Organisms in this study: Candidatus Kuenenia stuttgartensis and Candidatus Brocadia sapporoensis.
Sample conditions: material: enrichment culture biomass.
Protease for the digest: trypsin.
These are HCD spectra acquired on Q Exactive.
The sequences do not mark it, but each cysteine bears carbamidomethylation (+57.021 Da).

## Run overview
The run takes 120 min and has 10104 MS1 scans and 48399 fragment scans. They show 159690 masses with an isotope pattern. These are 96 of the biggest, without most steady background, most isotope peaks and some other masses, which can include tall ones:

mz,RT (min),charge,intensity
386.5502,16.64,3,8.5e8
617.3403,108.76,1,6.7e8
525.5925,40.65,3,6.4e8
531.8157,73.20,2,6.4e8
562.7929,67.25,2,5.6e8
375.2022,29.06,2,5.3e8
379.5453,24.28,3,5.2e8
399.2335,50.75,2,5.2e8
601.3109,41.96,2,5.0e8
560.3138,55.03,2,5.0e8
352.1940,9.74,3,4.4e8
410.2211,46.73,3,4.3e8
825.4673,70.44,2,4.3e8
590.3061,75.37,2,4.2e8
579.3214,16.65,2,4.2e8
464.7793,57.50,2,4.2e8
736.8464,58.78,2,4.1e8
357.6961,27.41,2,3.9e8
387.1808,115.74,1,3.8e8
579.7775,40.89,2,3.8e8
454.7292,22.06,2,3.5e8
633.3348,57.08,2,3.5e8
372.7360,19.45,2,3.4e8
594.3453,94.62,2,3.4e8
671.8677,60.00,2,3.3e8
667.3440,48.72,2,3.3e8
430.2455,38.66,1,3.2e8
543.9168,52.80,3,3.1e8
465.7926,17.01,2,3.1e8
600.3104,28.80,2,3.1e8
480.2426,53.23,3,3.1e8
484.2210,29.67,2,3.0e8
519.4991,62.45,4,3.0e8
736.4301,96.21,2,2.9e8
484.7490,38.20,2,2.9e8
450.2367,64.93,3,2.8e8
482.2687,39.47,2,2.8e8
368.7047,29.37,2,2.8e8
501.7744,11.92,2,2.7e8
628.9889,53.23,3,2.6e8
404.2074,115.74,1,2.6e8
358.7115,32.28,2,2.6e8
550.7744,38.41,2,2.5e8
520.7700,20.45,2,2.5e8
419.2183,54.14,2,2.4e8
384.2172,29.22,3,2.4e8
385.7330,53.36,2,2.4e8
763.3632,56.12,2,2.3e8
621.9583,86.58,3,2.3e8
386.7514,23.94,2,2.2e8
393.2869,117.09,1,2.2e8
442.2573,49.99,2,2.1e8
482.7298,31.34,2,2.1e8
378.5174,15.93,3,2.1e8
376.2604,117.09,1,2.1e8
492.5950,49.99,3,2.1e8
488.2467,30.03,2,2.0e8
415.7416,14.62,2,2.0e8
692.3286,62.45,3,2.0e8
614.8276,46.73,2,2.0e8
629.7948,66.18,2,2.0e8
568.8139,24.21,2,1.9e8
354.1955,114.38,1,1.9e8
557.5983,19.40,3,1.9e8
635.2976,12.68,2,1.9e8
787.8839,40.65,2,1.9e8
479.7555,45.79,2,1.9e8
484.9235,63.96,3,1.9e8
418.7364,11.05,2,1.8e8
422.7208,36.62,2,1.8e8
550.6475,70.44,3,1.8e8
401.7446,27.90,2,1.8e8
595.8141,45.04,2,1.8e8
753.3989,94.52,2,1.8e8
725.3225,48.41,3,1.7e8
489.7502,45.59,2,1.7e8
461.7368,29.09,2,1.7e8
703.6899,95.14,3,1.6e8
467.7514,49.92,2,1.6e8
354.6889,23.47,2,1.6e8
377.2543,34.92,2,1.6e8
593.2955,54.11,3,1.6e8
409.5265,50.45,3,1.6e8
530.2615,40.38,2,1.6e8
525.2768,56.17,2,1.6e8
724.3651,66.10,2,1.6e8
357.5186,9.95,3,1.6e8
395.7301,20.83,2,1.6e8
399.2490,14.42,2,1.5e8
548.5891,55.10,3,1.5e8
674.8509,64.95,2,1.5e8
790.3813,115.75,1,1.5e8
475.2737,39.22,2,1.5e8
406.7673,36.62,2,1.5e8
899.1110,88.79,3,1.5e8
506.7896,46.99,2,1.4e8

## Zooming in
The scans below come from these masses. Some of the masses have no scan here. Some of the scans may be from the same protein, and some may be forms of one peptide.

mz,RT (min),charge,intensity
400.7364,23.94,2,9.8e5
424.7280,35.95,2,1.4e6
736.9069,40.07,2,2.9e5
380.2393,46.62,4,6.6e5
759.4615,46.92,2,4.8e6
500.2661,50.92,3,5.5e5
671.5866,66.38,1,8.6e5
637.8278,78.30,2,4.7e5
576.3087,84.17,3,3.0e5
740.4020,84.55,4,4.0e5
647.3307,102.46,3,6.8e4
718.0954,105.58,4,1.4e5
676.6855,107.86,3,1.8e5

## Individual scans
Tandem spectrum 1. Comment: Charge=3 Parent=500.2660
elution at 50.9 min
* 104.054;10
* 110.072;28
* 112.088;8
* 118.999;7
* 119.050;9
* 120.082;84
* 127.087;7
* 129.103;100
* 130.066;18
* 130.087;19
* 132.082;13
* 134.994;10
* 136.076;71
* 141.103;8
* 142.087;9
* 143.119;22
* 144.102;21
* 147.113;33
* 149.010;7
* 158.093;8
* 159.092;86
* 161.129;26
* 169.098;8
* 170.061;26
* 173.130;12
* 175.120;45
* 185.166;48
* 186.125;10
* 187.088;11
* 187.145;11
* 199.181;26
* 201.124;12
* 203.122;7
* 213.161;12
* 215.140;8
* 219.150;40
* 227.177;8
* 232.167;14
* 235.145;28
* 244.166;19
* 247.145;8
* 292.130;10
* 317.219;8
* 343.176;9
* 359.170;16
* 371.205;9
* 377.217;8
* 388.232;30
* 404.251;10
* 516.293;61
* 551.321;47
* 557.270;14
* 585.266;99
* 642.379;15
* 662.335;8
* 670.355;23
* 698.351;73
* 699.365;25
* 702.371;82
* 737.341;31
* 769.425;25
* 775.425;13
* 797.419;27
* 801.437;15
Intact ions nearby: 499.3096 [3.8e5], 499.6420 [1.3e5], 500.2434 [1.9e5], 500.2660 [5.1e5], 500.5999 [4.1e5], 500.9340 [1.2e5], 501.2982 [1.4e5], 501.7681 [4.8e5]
Best candidate: SDRPEIVWQNVR
Posterior probability: 99%
Protein: Uncharacterized protein (KSMBR1_3383, A0A2C9CJT7, Kuenenia stuttgartiensis)
Assigned peaks:
ion	m/z
b5	585.266
immonium W	159.092
y5	702.371
b6	698.351
y4	516.293
y1	175.120
y3	388.232
b7	797.419
a7	769.425
a6	670.355
b3	359.170
y6	801.437
a5	557.270
y3-NH3	371.205
y5-NH3^2	343.176
immonium R-NH3	112.088
y1-NH3	158.093

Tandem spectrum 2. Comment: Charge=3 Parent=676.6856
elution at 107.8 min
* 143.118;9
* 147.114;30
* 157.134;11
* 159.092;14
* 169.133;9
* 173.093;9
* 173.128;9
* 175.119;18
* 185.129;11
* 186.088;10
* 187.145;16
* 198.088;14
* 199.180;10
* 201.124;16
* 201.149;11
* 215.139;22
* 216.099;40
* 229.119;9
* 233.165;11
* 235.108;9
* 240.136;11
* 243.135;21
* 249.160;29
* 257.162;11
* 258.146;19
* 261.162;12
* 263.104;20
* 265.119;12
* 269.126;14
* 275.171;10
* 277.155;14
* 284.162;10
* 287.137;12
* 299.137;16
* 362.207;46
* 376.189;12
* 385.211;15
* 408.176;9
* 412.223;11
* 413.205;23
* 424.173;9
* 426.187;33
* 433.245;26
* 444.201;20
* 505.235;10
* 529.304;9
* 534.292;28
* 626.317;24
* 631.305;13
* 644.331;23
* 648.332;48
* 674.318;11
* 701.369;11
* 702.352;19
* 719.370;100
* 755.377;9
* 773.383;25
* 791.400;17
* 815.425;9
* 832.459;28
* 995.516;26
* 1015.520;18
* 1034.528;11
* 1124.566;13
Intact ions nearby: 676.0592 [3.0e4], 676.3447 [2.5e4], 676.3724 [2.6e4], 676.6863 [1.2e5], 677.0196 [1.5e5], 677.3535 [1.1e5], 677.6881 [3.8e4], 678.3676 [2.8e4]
Best candidate: QSTIVDFLEYLANTASQK
Posterior probability: 99%
Protein: Uncharacterized protein (KSMBR1_3383, A0A2C9CJT7, Kuenenia stuttgartiensis)
Assigned peaks:
ion	m/z
y7	719.370
y6	648.332
y3	362.207
b2	216.099
y1	147.114
int(YL-CO)	249.160
y5	534.292
y8	832.459
y9	995.516
y4	433.245
b7-H2O	773.383
b6-H2O	626.317
b4-NH3	413.205
b6	644.331
int(TI)	215.139
int(LE)	243.135
int(DF)	263.104
y2-NH3	258.146
y7-NH3	702.352
b9-H2O	1015.520
b7	791.400
int(TI-CO)	187.145
b3-H2O	299.137
int(YL)	277.155
int(ANT-H2O)	269.126
b2-H2O	198.088
y10	1124.566
y6-NH3	631.305
int(ANT)	287.137
int(FL)	261.162
int(DFL)	376.189
int(LA-CO)	157.134
int(FL-CO)	233.165
b4-H2O	412.223
y2-H2O	257.162
y7-H2O	701.369
int(LA)	185.129
y2	275.171
int(DFLE)	505.235
int(AN)	186.088
y3-NH3^2	173.093
int(DF-CO)	235.108
y8-NH3	815.425
b5	529.304

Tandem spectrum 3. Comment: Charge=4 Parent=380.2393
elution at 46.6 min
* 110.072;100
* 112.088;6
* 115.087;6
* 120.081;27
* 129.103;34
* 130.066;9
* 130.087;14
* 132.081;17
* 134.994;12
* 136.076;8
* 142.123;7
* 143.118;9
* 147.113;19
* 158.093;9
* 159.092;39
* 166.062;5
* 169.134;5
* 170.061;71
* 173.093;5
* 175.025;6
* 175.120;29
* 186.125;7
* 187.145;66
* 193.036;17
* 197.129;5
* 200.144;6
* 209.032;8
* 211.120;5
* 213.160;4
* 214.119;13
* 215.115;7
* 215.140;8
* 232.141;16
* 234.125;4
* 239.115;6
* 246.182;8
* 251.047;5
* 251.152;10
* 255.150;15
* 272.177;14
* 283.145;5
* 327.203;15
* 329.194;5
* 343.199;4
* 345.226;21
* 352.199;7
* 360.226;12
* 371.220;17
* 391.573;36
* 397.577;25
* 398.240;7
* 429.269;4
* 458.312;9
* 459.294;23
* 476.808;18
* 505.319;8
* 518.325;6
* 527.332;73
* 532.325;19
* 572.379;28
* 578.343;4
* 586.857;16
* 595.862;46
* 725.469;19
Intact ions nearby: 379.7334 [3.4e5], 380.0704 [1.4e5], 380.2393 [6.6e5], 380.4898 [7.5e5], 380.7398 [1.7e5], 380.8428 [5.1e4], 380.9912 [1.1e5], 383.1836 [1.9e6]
Best candidate: ITLHTARPGLIIGR
Posterior probability: 99%
Protein: Small ribosomal subunit protein uS3 (rpsC, Q1Q151, Kuenenia stuttgartiensis)
Assigned peaks:
ion	m/z
immonium H	110.072
y10^2	527.332
a2	187.145
y11^2	595.862
y1	175.120
y11^3	397.577
y3	345.226
y7	725.469
y9^2	476.808
y11-H2O^2	586.857
y2	232.141
int(LH)	251.152
y1-NH3	158.093
y4	458.312
b2	215.140
int(TLH)	352.199
y2-NH3	215.115
immonium R-NH3	112.088
y10-H2O^2	518.325
int(HT)	239.115
int(TAR)	329.194
int(TA)	173.093
b2-H2O	197.129
int(HT-CO)	211.120

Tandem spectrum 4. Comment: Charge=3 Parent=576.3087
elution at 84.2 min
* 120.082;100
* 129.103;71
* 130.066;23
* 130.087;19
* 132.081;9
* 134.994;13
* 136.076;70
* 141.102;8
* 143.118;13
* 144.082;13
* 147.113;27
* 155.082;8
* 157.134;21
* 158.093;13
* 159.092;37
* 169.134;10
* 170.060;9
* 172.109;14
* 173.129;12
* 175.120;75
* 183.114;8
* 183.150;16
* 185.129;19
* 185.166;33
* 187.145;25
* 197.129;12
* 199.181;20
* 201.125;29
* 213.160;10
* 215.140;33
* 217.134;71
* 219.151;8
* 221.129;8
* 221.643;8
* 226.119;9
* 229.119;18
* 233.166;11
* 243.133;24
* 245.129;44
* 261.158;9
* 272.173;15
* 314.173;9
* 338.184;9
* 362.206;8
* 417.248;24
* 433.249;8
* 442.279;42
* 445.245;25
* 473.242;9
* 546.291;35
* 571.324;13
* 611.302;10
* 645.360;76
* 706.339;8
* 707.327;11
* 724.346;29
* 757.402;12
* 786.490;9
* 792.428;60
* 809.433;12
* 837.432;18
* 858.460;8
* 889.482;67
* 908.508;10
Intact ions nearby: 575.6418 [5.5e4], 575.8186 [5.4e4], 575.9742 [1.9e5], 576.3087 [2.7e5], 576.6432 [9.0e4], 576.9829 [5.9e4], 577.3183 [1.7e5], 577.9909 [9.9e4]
Best candidate: KNYGFGGIPFVEIER isolated at M+1
Posterior probability: 99%
Protein: Small ribosomal subunit protein uS3 (rpsC, Q1Q151, Kuenenia stuttgartiensis)
Assigned peaks:
ion	m/z
immonium F	120.082
y5	645.360
y1	175.120
int(PF-CO)	217.134
immonium Y	136.076
y7	889.482
y6	792.428
int(PF)	245.129
y4	546.291
int(VE-CO)	201.125
b7	724.346
y7^2	445.245
y3	417.248
int(VE)	229.119
b8	837.432
y1-NH3	158.093
a8	809.433
b2-NH3	226.119
int(PFVE)	473.242
b7-H2O	706.339

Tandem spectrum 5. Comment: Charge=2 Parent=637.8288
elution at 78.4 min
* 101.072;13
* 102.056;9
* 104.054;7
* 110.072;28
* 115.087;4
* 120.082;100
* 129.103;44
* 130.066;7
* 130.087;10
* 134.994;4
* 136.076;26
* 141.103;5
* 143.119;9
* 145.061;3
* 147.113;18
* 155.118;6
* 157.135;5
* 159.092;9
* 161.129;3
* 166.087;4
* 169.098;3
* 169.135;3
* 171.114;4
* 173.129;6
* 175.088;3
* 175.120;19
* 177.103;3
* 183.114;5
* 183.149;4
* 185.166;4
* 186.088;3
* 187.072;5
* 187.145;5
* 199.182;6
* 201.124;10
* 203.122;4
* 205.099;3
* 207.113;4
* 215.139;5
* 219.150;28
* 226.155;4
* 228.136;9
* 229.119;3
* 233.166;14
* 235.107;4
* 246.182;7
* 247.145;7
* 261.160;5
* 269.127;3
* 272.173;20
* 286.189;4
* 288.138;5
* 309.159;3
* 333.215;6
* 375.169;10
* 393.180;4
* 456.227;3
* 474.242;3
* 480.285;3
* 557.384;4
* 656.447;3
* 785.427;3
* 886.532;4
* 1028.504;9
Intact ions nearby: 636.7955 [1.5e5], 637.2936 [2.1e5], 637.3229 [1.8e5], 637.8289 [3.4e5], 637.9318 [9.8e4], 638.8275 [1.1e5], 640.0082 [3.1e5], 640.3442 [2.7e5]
Best candidate: VFGGESFSAFVK
Posterior probability: 90%
Protein: Uncharacterized protein (KSMBR1_3383, A0A2C9CJT7, Kuenenia stuttgartiensis)
Assigned peaks:
ion	m/z
immonium F	120.082
y1-H2O	129.103
a2	219.150
y1	147.113
y1-NH3	130.087
immonium E	102.056
y10	1028.504
b2	247.145
y2	246.182
int(SFSA)	393.180
y7	785.427

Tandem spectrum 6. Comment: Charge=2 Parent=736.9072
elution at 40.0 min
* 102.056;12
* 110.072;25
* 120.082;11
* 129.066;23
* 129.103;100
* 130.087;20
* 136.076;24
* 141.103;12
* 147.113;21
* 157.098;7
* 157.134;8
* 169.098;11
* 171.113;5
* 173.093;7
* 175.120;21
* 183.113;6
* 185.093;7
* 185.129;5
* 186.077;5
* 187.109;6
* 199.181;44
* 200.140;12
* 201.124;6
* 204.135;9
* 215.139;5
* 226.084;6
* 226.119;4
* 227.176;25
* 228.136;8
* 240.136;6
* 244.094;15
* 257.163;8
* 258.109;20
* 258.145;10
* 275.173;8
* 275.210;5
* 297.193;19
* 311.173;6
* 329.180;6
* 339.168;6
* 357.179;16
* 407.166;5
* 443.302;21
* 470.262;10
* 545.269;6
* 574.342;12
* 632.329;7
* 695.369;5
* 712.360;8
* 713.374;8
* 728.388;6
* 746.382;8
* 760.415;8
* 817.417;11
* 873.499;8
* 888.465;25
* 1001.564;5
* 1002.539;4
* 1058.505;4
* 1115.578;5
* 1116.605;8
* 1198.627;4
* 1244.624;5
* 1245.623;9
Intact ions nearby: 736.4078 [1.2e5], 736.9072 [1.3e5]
Best candidate: GAEVDKLKDELQK
Posterior probability: 99%
Protein: Small ribosomal subunit protein uS3 (rpsC, Q1Q151, Kuenenia stuttgartiensis)
Assigned peaks:
ion	m/z
y1-H2O	129.103
b2	129.066
y1	147.113
y1-NH3	130.087
b3	258.109
b4	357.179
immonium E	102.056
y2-NH3	258.145
y2-H2O	257.163
y7	873.499
y6	760.415
b7	713.374
y2	275.173
y9	1116.605
y5	632.329
precursor-NH3^2	728.388
b4-H2O	339.168
a4	329.180
b7-H2O	695.369
b11	1198.627
Likely co-fragmented peptide: IIENIAAGDMPAKK (2+, m/z 735.91): b2 227.176, y2 275.210, y4 443.302, b4 470.262, y5 574.342, y9 888.465

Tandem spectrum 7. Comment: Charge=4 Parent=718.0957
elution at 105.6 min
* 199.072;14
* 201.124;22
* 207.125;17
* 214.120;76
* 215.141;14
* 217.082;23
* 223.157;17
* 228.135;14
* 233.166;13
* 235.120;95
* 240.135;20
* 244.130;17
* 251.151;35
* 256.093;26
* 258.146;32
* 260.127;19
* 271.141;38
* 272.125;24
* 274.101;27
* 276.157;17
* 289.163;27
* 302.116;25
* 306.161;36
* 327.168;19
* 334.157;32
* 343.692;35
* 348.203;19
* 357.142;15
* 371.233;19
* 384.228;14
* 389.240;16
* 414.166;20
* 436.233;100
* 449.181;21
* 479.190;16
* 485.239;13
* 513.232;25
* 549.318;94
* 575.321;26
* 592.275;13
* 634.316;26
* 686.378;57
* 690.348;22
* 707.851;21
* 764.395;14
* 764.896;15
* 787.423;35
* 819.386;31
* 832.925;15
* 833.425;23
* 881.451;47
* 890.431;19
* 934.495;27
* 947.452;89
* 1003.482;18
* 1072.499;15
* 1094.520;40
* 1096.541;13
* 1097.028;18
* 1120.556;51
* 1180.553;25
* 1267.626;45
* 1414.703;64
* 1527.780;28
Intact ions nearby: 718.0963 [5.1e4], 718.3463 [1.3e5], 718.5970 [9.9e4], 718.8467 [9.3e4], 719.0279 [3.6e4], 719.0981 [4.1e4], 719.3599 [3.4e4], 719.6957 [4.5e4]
Best candidate: TGTDGVFWDEPHLFFGEFTHLFGGR
Posterior probability: 99%
Protein: Uncharacterized protein (KSMBR1_3383, A0A2C9CJT7, Kuenenia stuttgartiensis)
Assigned peaks:
ion	m/z
y4	436.233
int(PH)	235.120
y5	549.318
y12	1414.703
y6	686.378
y10	1120.556
y15^2	881.451
y11	1267.626
int(FW-CO)	306.161
y6^2	343.692
y7	787.423
int(HL)	251.151
int(FW)	334.157
y13	1527.780
y8	934.495
y3	289.163
y11^2	634.316
int(WD)	302.116
b6-H2O	513.232
int(DGV)	272.125
int(TD)	217.082
y14^2 isotope	833.425
int(FWD)	449.181
y12^2	707.851
b5-H2O	414.166
b3	260.127
int(PHL)	348.203
y17^2	1003.482
int(HL-CO)	223.157
int(PH-CO)	207.125
int(DEPH)	479.190
y13^2 isotope	764.896
y14^2	832.925
b4-H2O	357.142
int(TD-H2O)	199.072
y13^2	764.395
Likely co-fragmented peptide: NVGILAGYSWFGAEDWIEK (3+, m/z 719.03): b2 214.120, b3 271.141, y2 276.157, b4 384.228, y3 389.240, y4 575.321, y5 690.348, y7 890.431, y8 947.452, y9 1094.520

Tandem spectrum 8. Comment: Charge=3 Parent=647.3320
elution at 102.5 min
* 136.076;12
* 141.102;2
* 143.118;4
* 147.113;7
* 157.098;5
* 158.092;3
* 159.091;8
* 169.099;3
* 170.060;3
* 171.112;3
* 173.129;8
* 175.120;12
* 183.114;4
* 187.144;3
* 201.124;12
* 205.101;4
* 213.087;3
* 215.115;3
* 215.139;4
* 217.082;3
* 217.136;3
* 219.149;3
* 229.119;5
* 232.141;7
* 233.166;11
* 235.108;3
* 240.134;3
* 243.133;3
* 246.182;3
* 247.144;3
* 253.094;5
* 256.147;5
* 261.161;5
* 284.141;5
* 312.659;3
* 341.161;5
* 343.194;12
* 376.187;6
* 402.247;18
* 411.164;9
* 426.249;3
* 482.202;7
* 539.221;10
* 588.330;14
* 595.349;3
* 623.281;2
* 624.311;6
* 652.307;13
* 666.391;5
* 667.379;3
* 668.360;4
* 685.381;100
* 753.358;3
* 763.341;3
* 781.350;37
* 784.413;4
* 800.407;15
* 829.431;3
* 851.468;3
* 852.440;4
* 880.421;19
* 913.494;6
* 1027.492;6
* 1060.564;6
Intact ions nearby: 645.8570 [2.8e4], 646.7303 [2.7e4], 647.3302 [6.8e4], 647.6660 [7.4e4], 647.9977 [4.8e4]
Best candidate: ASHDAGLEVFLDPWGIGR
Posterior probability: 99%
Protein: Uncharacterized protein (KSMBR1_3383, A0A2C9CJT7, Kuenenia stuttgartiensis)
Assigned peaks:
ion	m/z
y6	685.381
b8	781.350
b9	880.421
y4	402.247
y7	800.407
y5	588.330
b7	652.307
y6^2	343.194
y1	175.120
int(EV-CO)	201.124
int(FL-CO)	233.166
b6	539.221
b4	411.164
immonium W	159.091
b5	482.202
y2	232.141
b10	1027.492
y8	913.494
int(EVF)	376.187
a7	624.311
y9	1060.564
int(PW-CO)	256.147
int(PWG)	341.161
int(FL)	261.161
int(PW)	284.141
int(EV)	229.119
int(HD)	253.094
int(GL-CO)	143.118
int(LE-CO)	215.139
y6-NH3	668.360
b8-H2O	763.341
int(LE)	243.133
y2-NH3	215.115
a8	753.358
int(VF-CO)	219.149
int(GL)	171.112
int(VF)	247.144
int(DP)	213.087
y1-NH3	158.092

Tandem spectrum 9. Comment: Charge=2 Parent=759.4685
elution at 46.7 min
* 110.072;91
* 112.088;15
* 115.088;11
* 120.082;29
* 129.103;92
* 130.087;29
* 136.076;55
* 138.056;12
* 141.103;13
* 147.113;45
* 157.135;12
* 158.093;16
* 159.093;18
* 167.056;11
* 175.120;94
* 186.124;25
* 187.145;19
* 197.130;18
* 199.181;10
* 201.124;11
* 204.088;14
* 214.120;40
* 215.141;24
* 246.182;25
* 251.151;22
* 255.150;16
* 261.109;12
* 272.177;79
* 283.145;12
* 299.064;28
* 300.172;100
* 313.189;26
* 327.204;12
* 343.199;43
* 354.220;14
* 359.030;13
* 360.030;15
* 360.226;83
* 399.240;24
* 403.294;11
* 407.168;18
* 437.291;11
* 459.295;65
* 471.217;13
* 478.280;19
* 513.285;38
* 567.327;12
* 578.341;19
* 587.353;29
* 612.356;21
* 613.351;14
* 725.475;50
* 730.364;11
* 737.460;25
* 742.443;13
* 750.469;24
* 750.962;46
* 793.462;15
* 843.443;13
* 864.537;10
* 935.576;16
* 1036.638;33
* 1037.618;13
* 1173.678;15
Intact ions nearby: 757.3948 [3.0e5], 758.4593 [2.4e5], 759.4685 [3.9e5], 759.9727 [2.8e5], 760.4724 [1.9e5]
Same neutral mass as scan 3, at another charge and at about the same time. Recurring here: that scan's b2, y1 and y7.
Best candidate: ITLHTARPGLIIGR
Posterior probability: 90%
Protein: Small ribosomal subunit protein uS3 (rpsC, Q1Q151, Kuenenia stuttgartiensis)
Assigned peaks:
ion	m/z
y1	175.120
immonium H	110.072
y7	725.475
precursor-NH3^2	750.962
y10-NH3	1036.638
b11^2	587.353
precursor-H2O^2	750.469
b2	215.141
a2	187.145
b2-H2O	197.130
y1-NH3	158.093
y9-NH3	935.576
b7	793.462
y11-NH3	1173.678
immonium R-NH3	112.088
y8-NH3	864.537

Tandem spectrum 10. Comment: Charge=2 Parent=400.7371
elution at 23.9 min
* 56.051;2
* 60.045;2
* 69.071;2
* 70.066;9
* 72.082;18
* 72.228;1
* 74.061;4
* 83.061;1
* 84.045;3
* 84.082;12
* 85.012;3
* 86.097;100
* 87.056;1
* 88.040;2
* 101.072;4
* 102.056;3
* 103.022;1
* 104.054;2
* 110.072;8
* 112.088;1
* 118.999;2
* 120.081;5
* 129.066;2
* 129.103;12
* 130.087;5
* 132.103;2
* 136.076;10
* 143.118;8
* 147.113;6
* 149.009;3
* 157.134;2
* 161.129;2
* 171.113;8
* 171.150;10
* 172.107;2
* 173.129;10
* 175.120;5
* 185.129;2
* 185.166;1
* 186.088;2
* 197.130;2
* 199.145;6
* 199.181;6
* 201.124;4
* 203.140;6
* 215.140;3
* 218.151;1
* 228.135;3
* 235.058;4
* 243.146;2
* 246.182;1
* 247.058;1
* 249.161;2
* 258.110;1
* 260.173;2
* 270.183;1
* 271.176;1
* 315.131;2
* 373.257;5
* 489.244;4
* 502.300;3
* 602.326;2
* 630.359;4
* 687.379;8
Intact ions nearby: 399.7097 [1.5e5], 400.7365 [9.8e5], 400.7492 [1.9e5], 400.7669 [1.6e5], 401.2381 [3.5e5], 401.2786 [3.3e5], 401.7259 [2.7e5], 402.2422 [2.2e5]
Best candidate: LGGAEIAR[Methyl]
Posterior probability: 60%
Protein: Small ribosomal subunit protein uS3 (rpsC, Q1Q151, Kuenenia stuttgartiensis), if the peptide is right
Assigned peaks:
ion	m/z
immonium L/I	86.097
a2	143.118
b2	171.113
y7	687.379
y3	373.257
y6	630.359
int(GA-CO)	101.072
b3	228.135
y4	502.300
immonium E-H2O	84.045
immonium E	102.056
int(IA-CO)	157.134
int(GA)	129.066
int(GGA)	186.088
int(IA)	185.129
int(GGAE)	315.131
y2-NH3	243.146
y2	260.173
y1-NH3	172.107
int(GAE)	258.110

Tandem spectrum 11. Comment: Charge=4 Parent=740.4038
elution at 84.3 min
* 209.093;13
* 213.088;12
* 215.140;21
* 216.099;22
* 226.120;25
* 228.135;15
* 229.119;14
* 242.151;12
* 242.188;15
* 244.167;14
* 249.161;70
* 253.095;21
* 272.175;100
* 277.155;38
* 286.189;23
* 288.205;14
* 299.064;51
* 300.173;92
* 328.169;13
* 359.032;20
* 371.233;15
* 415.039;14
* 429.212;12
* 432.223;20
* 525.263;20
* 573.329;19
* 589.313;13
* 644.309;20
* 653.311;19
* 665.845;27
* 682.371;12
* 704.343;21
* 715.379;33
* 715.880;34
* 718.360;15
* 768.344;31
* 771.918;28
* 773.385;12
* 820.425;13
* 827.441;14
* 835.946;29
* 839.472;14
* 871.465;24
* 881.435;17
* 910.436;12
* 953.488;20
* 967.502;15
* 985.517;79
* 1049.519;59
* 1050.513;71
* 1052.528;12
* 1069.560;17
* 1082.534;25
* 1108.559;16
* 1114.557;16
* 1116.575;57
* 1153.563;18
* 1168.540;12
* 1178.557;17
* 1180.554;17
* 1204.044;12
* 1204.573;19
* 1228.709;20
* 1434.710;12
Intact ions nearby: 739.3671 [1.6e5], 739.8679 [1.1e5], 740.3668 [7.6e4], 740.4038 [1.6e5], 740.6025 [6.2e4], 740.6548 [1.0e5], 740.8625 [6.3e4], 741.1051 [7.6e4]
Best candidate: IKEINKPETYAQLVSENVAEQLERR isolated at M+1
Posterior probability: 90%
Protein: Small ribosomal subunit protein uS3 (rpsC, Q1Q151, Kuenenia stuttgartiensis)
Assigned peaks:
ion	m/z
y19^2	1116.575
y12^2 isotope	715.880
y12^2	715.379
y14^2	835.946
y13^2	771.918
y11^2	665.845
y15^2	871.465
b3	371.233
b2	242.188
y14-NH3^2	827.441

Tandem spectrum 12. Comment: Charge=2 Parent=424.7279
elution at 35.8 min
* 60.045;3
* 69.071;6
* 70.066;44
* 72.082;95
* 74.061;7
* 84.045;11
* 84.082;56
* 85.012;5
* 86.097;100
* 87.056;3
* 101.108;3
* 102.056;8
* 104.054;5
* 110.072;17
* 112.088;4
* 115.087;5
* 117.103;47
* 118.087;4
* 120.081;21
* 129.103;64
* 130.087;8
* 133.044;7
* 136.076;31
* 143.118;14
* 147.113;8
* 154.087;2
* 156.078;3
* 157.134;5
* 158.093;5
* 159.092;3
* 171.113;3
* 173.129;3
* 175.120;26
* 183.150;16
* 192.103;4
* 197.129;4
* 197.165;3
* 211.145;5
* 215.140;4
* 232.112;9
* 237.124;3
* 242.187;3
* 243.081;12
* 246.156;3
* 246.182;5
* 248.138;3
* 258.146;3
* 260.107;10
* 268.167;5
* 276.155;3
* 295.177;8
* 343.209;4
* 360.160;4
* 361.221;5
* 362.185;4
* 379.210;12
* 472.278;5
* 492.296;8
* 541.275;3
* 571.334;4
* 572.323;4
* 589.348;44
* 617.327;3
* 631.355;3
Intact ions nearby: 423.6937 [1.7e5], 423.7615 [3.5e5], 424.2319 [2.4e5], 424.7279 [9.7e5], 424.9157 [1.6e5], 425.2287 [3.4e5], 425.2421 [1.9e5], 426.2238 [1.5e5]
Best candidate: VCPIGFR
Posterior probability: 45%
Protein: Small ribosomal subunit protein uS3 (rpsC, Q1Q151, Kuenenia stuttgartiensis), if the peptide is right
Assigned peaks:
ion	m/z
immonium L/I	86.097
immonium V	72.082
y5	589.348
immonium P	70.066
y1	175.120
immonium F	120.081
int(PI-CO)	183.150
int(IG-CO)	143.118
y3	379.210
b2	260.107
a2	232.112
y4	492.296
y5^2	295.177
immonium C(cam)	133.044
y1-NH3	158.093
int(PI)	211.145
int(PIG)	268.167
y5-NH3	572.323
y3-NH3	362.185
immonium R-NH3	112.088
int(IG)	171.113

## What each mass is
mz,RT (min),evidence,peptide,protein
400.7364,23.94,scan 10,LGGAEIAR[Methyl] (uncertain),"rpsC, if the peptide is right"
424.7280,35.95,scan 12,VCPIGFR (only a guess),"rpsC, if the peptide is right"
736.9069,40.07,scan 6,GAEVDKLKDELQK,rpsC
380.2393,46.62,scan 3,ITLHTARPGLIIGR,rpsC
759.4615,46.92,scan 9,ITLHTARPGLIIGR,rpsC
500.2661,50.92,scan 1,SDRPEIVWQNVR,Uncharacterized protein (A0A2C9CJT7)
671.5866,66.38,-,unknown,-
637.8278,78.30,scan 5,VFGGESFSAFVK,Uncharacterized protein (A0A2C9CJT7)
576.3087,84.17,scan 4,KNYGFGGIPFVEIER isolated at M+1,rpsC
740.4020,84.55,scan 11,IKEINKPETYAQLVSENVAEQLERR isolated at M+1,rpsC
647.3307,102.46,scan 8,ASHDAGLEVFLDPWGIGR,Uncharacterized protein (A0A2C9CJT7)
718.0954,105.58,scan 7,TGTDGVFWDEPHLFFGEFTHLFGGR,Uncharacterized protein (A0A2C9CJT7)
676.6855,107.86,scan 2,QSTIVDFLEYLANTASQK,Uncharacterized protein (A0A2C9CJT7)

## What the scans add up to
- Scans 1, 2, 5, 7 and 8: 5 peptides of Uncharacterized protein (KSMBR1_3383, A0A2C9CJT7, Kuenenia stuttgartiensis). These scans cover residues 86-115, 157-181, 218-235 and 351-362 of its 373 residues.
- Scans 3, 4, 6, 9 and 11: 4 peptides of Small ribosomal subunit protein uS3 (rpsC, Q1Q151, Kuenenia stuttgartiensis). These scans cover residues 45-59, 66-79, 81-93 and 103-127 of its 219 residues. Scans 10 and 12 may belong here too.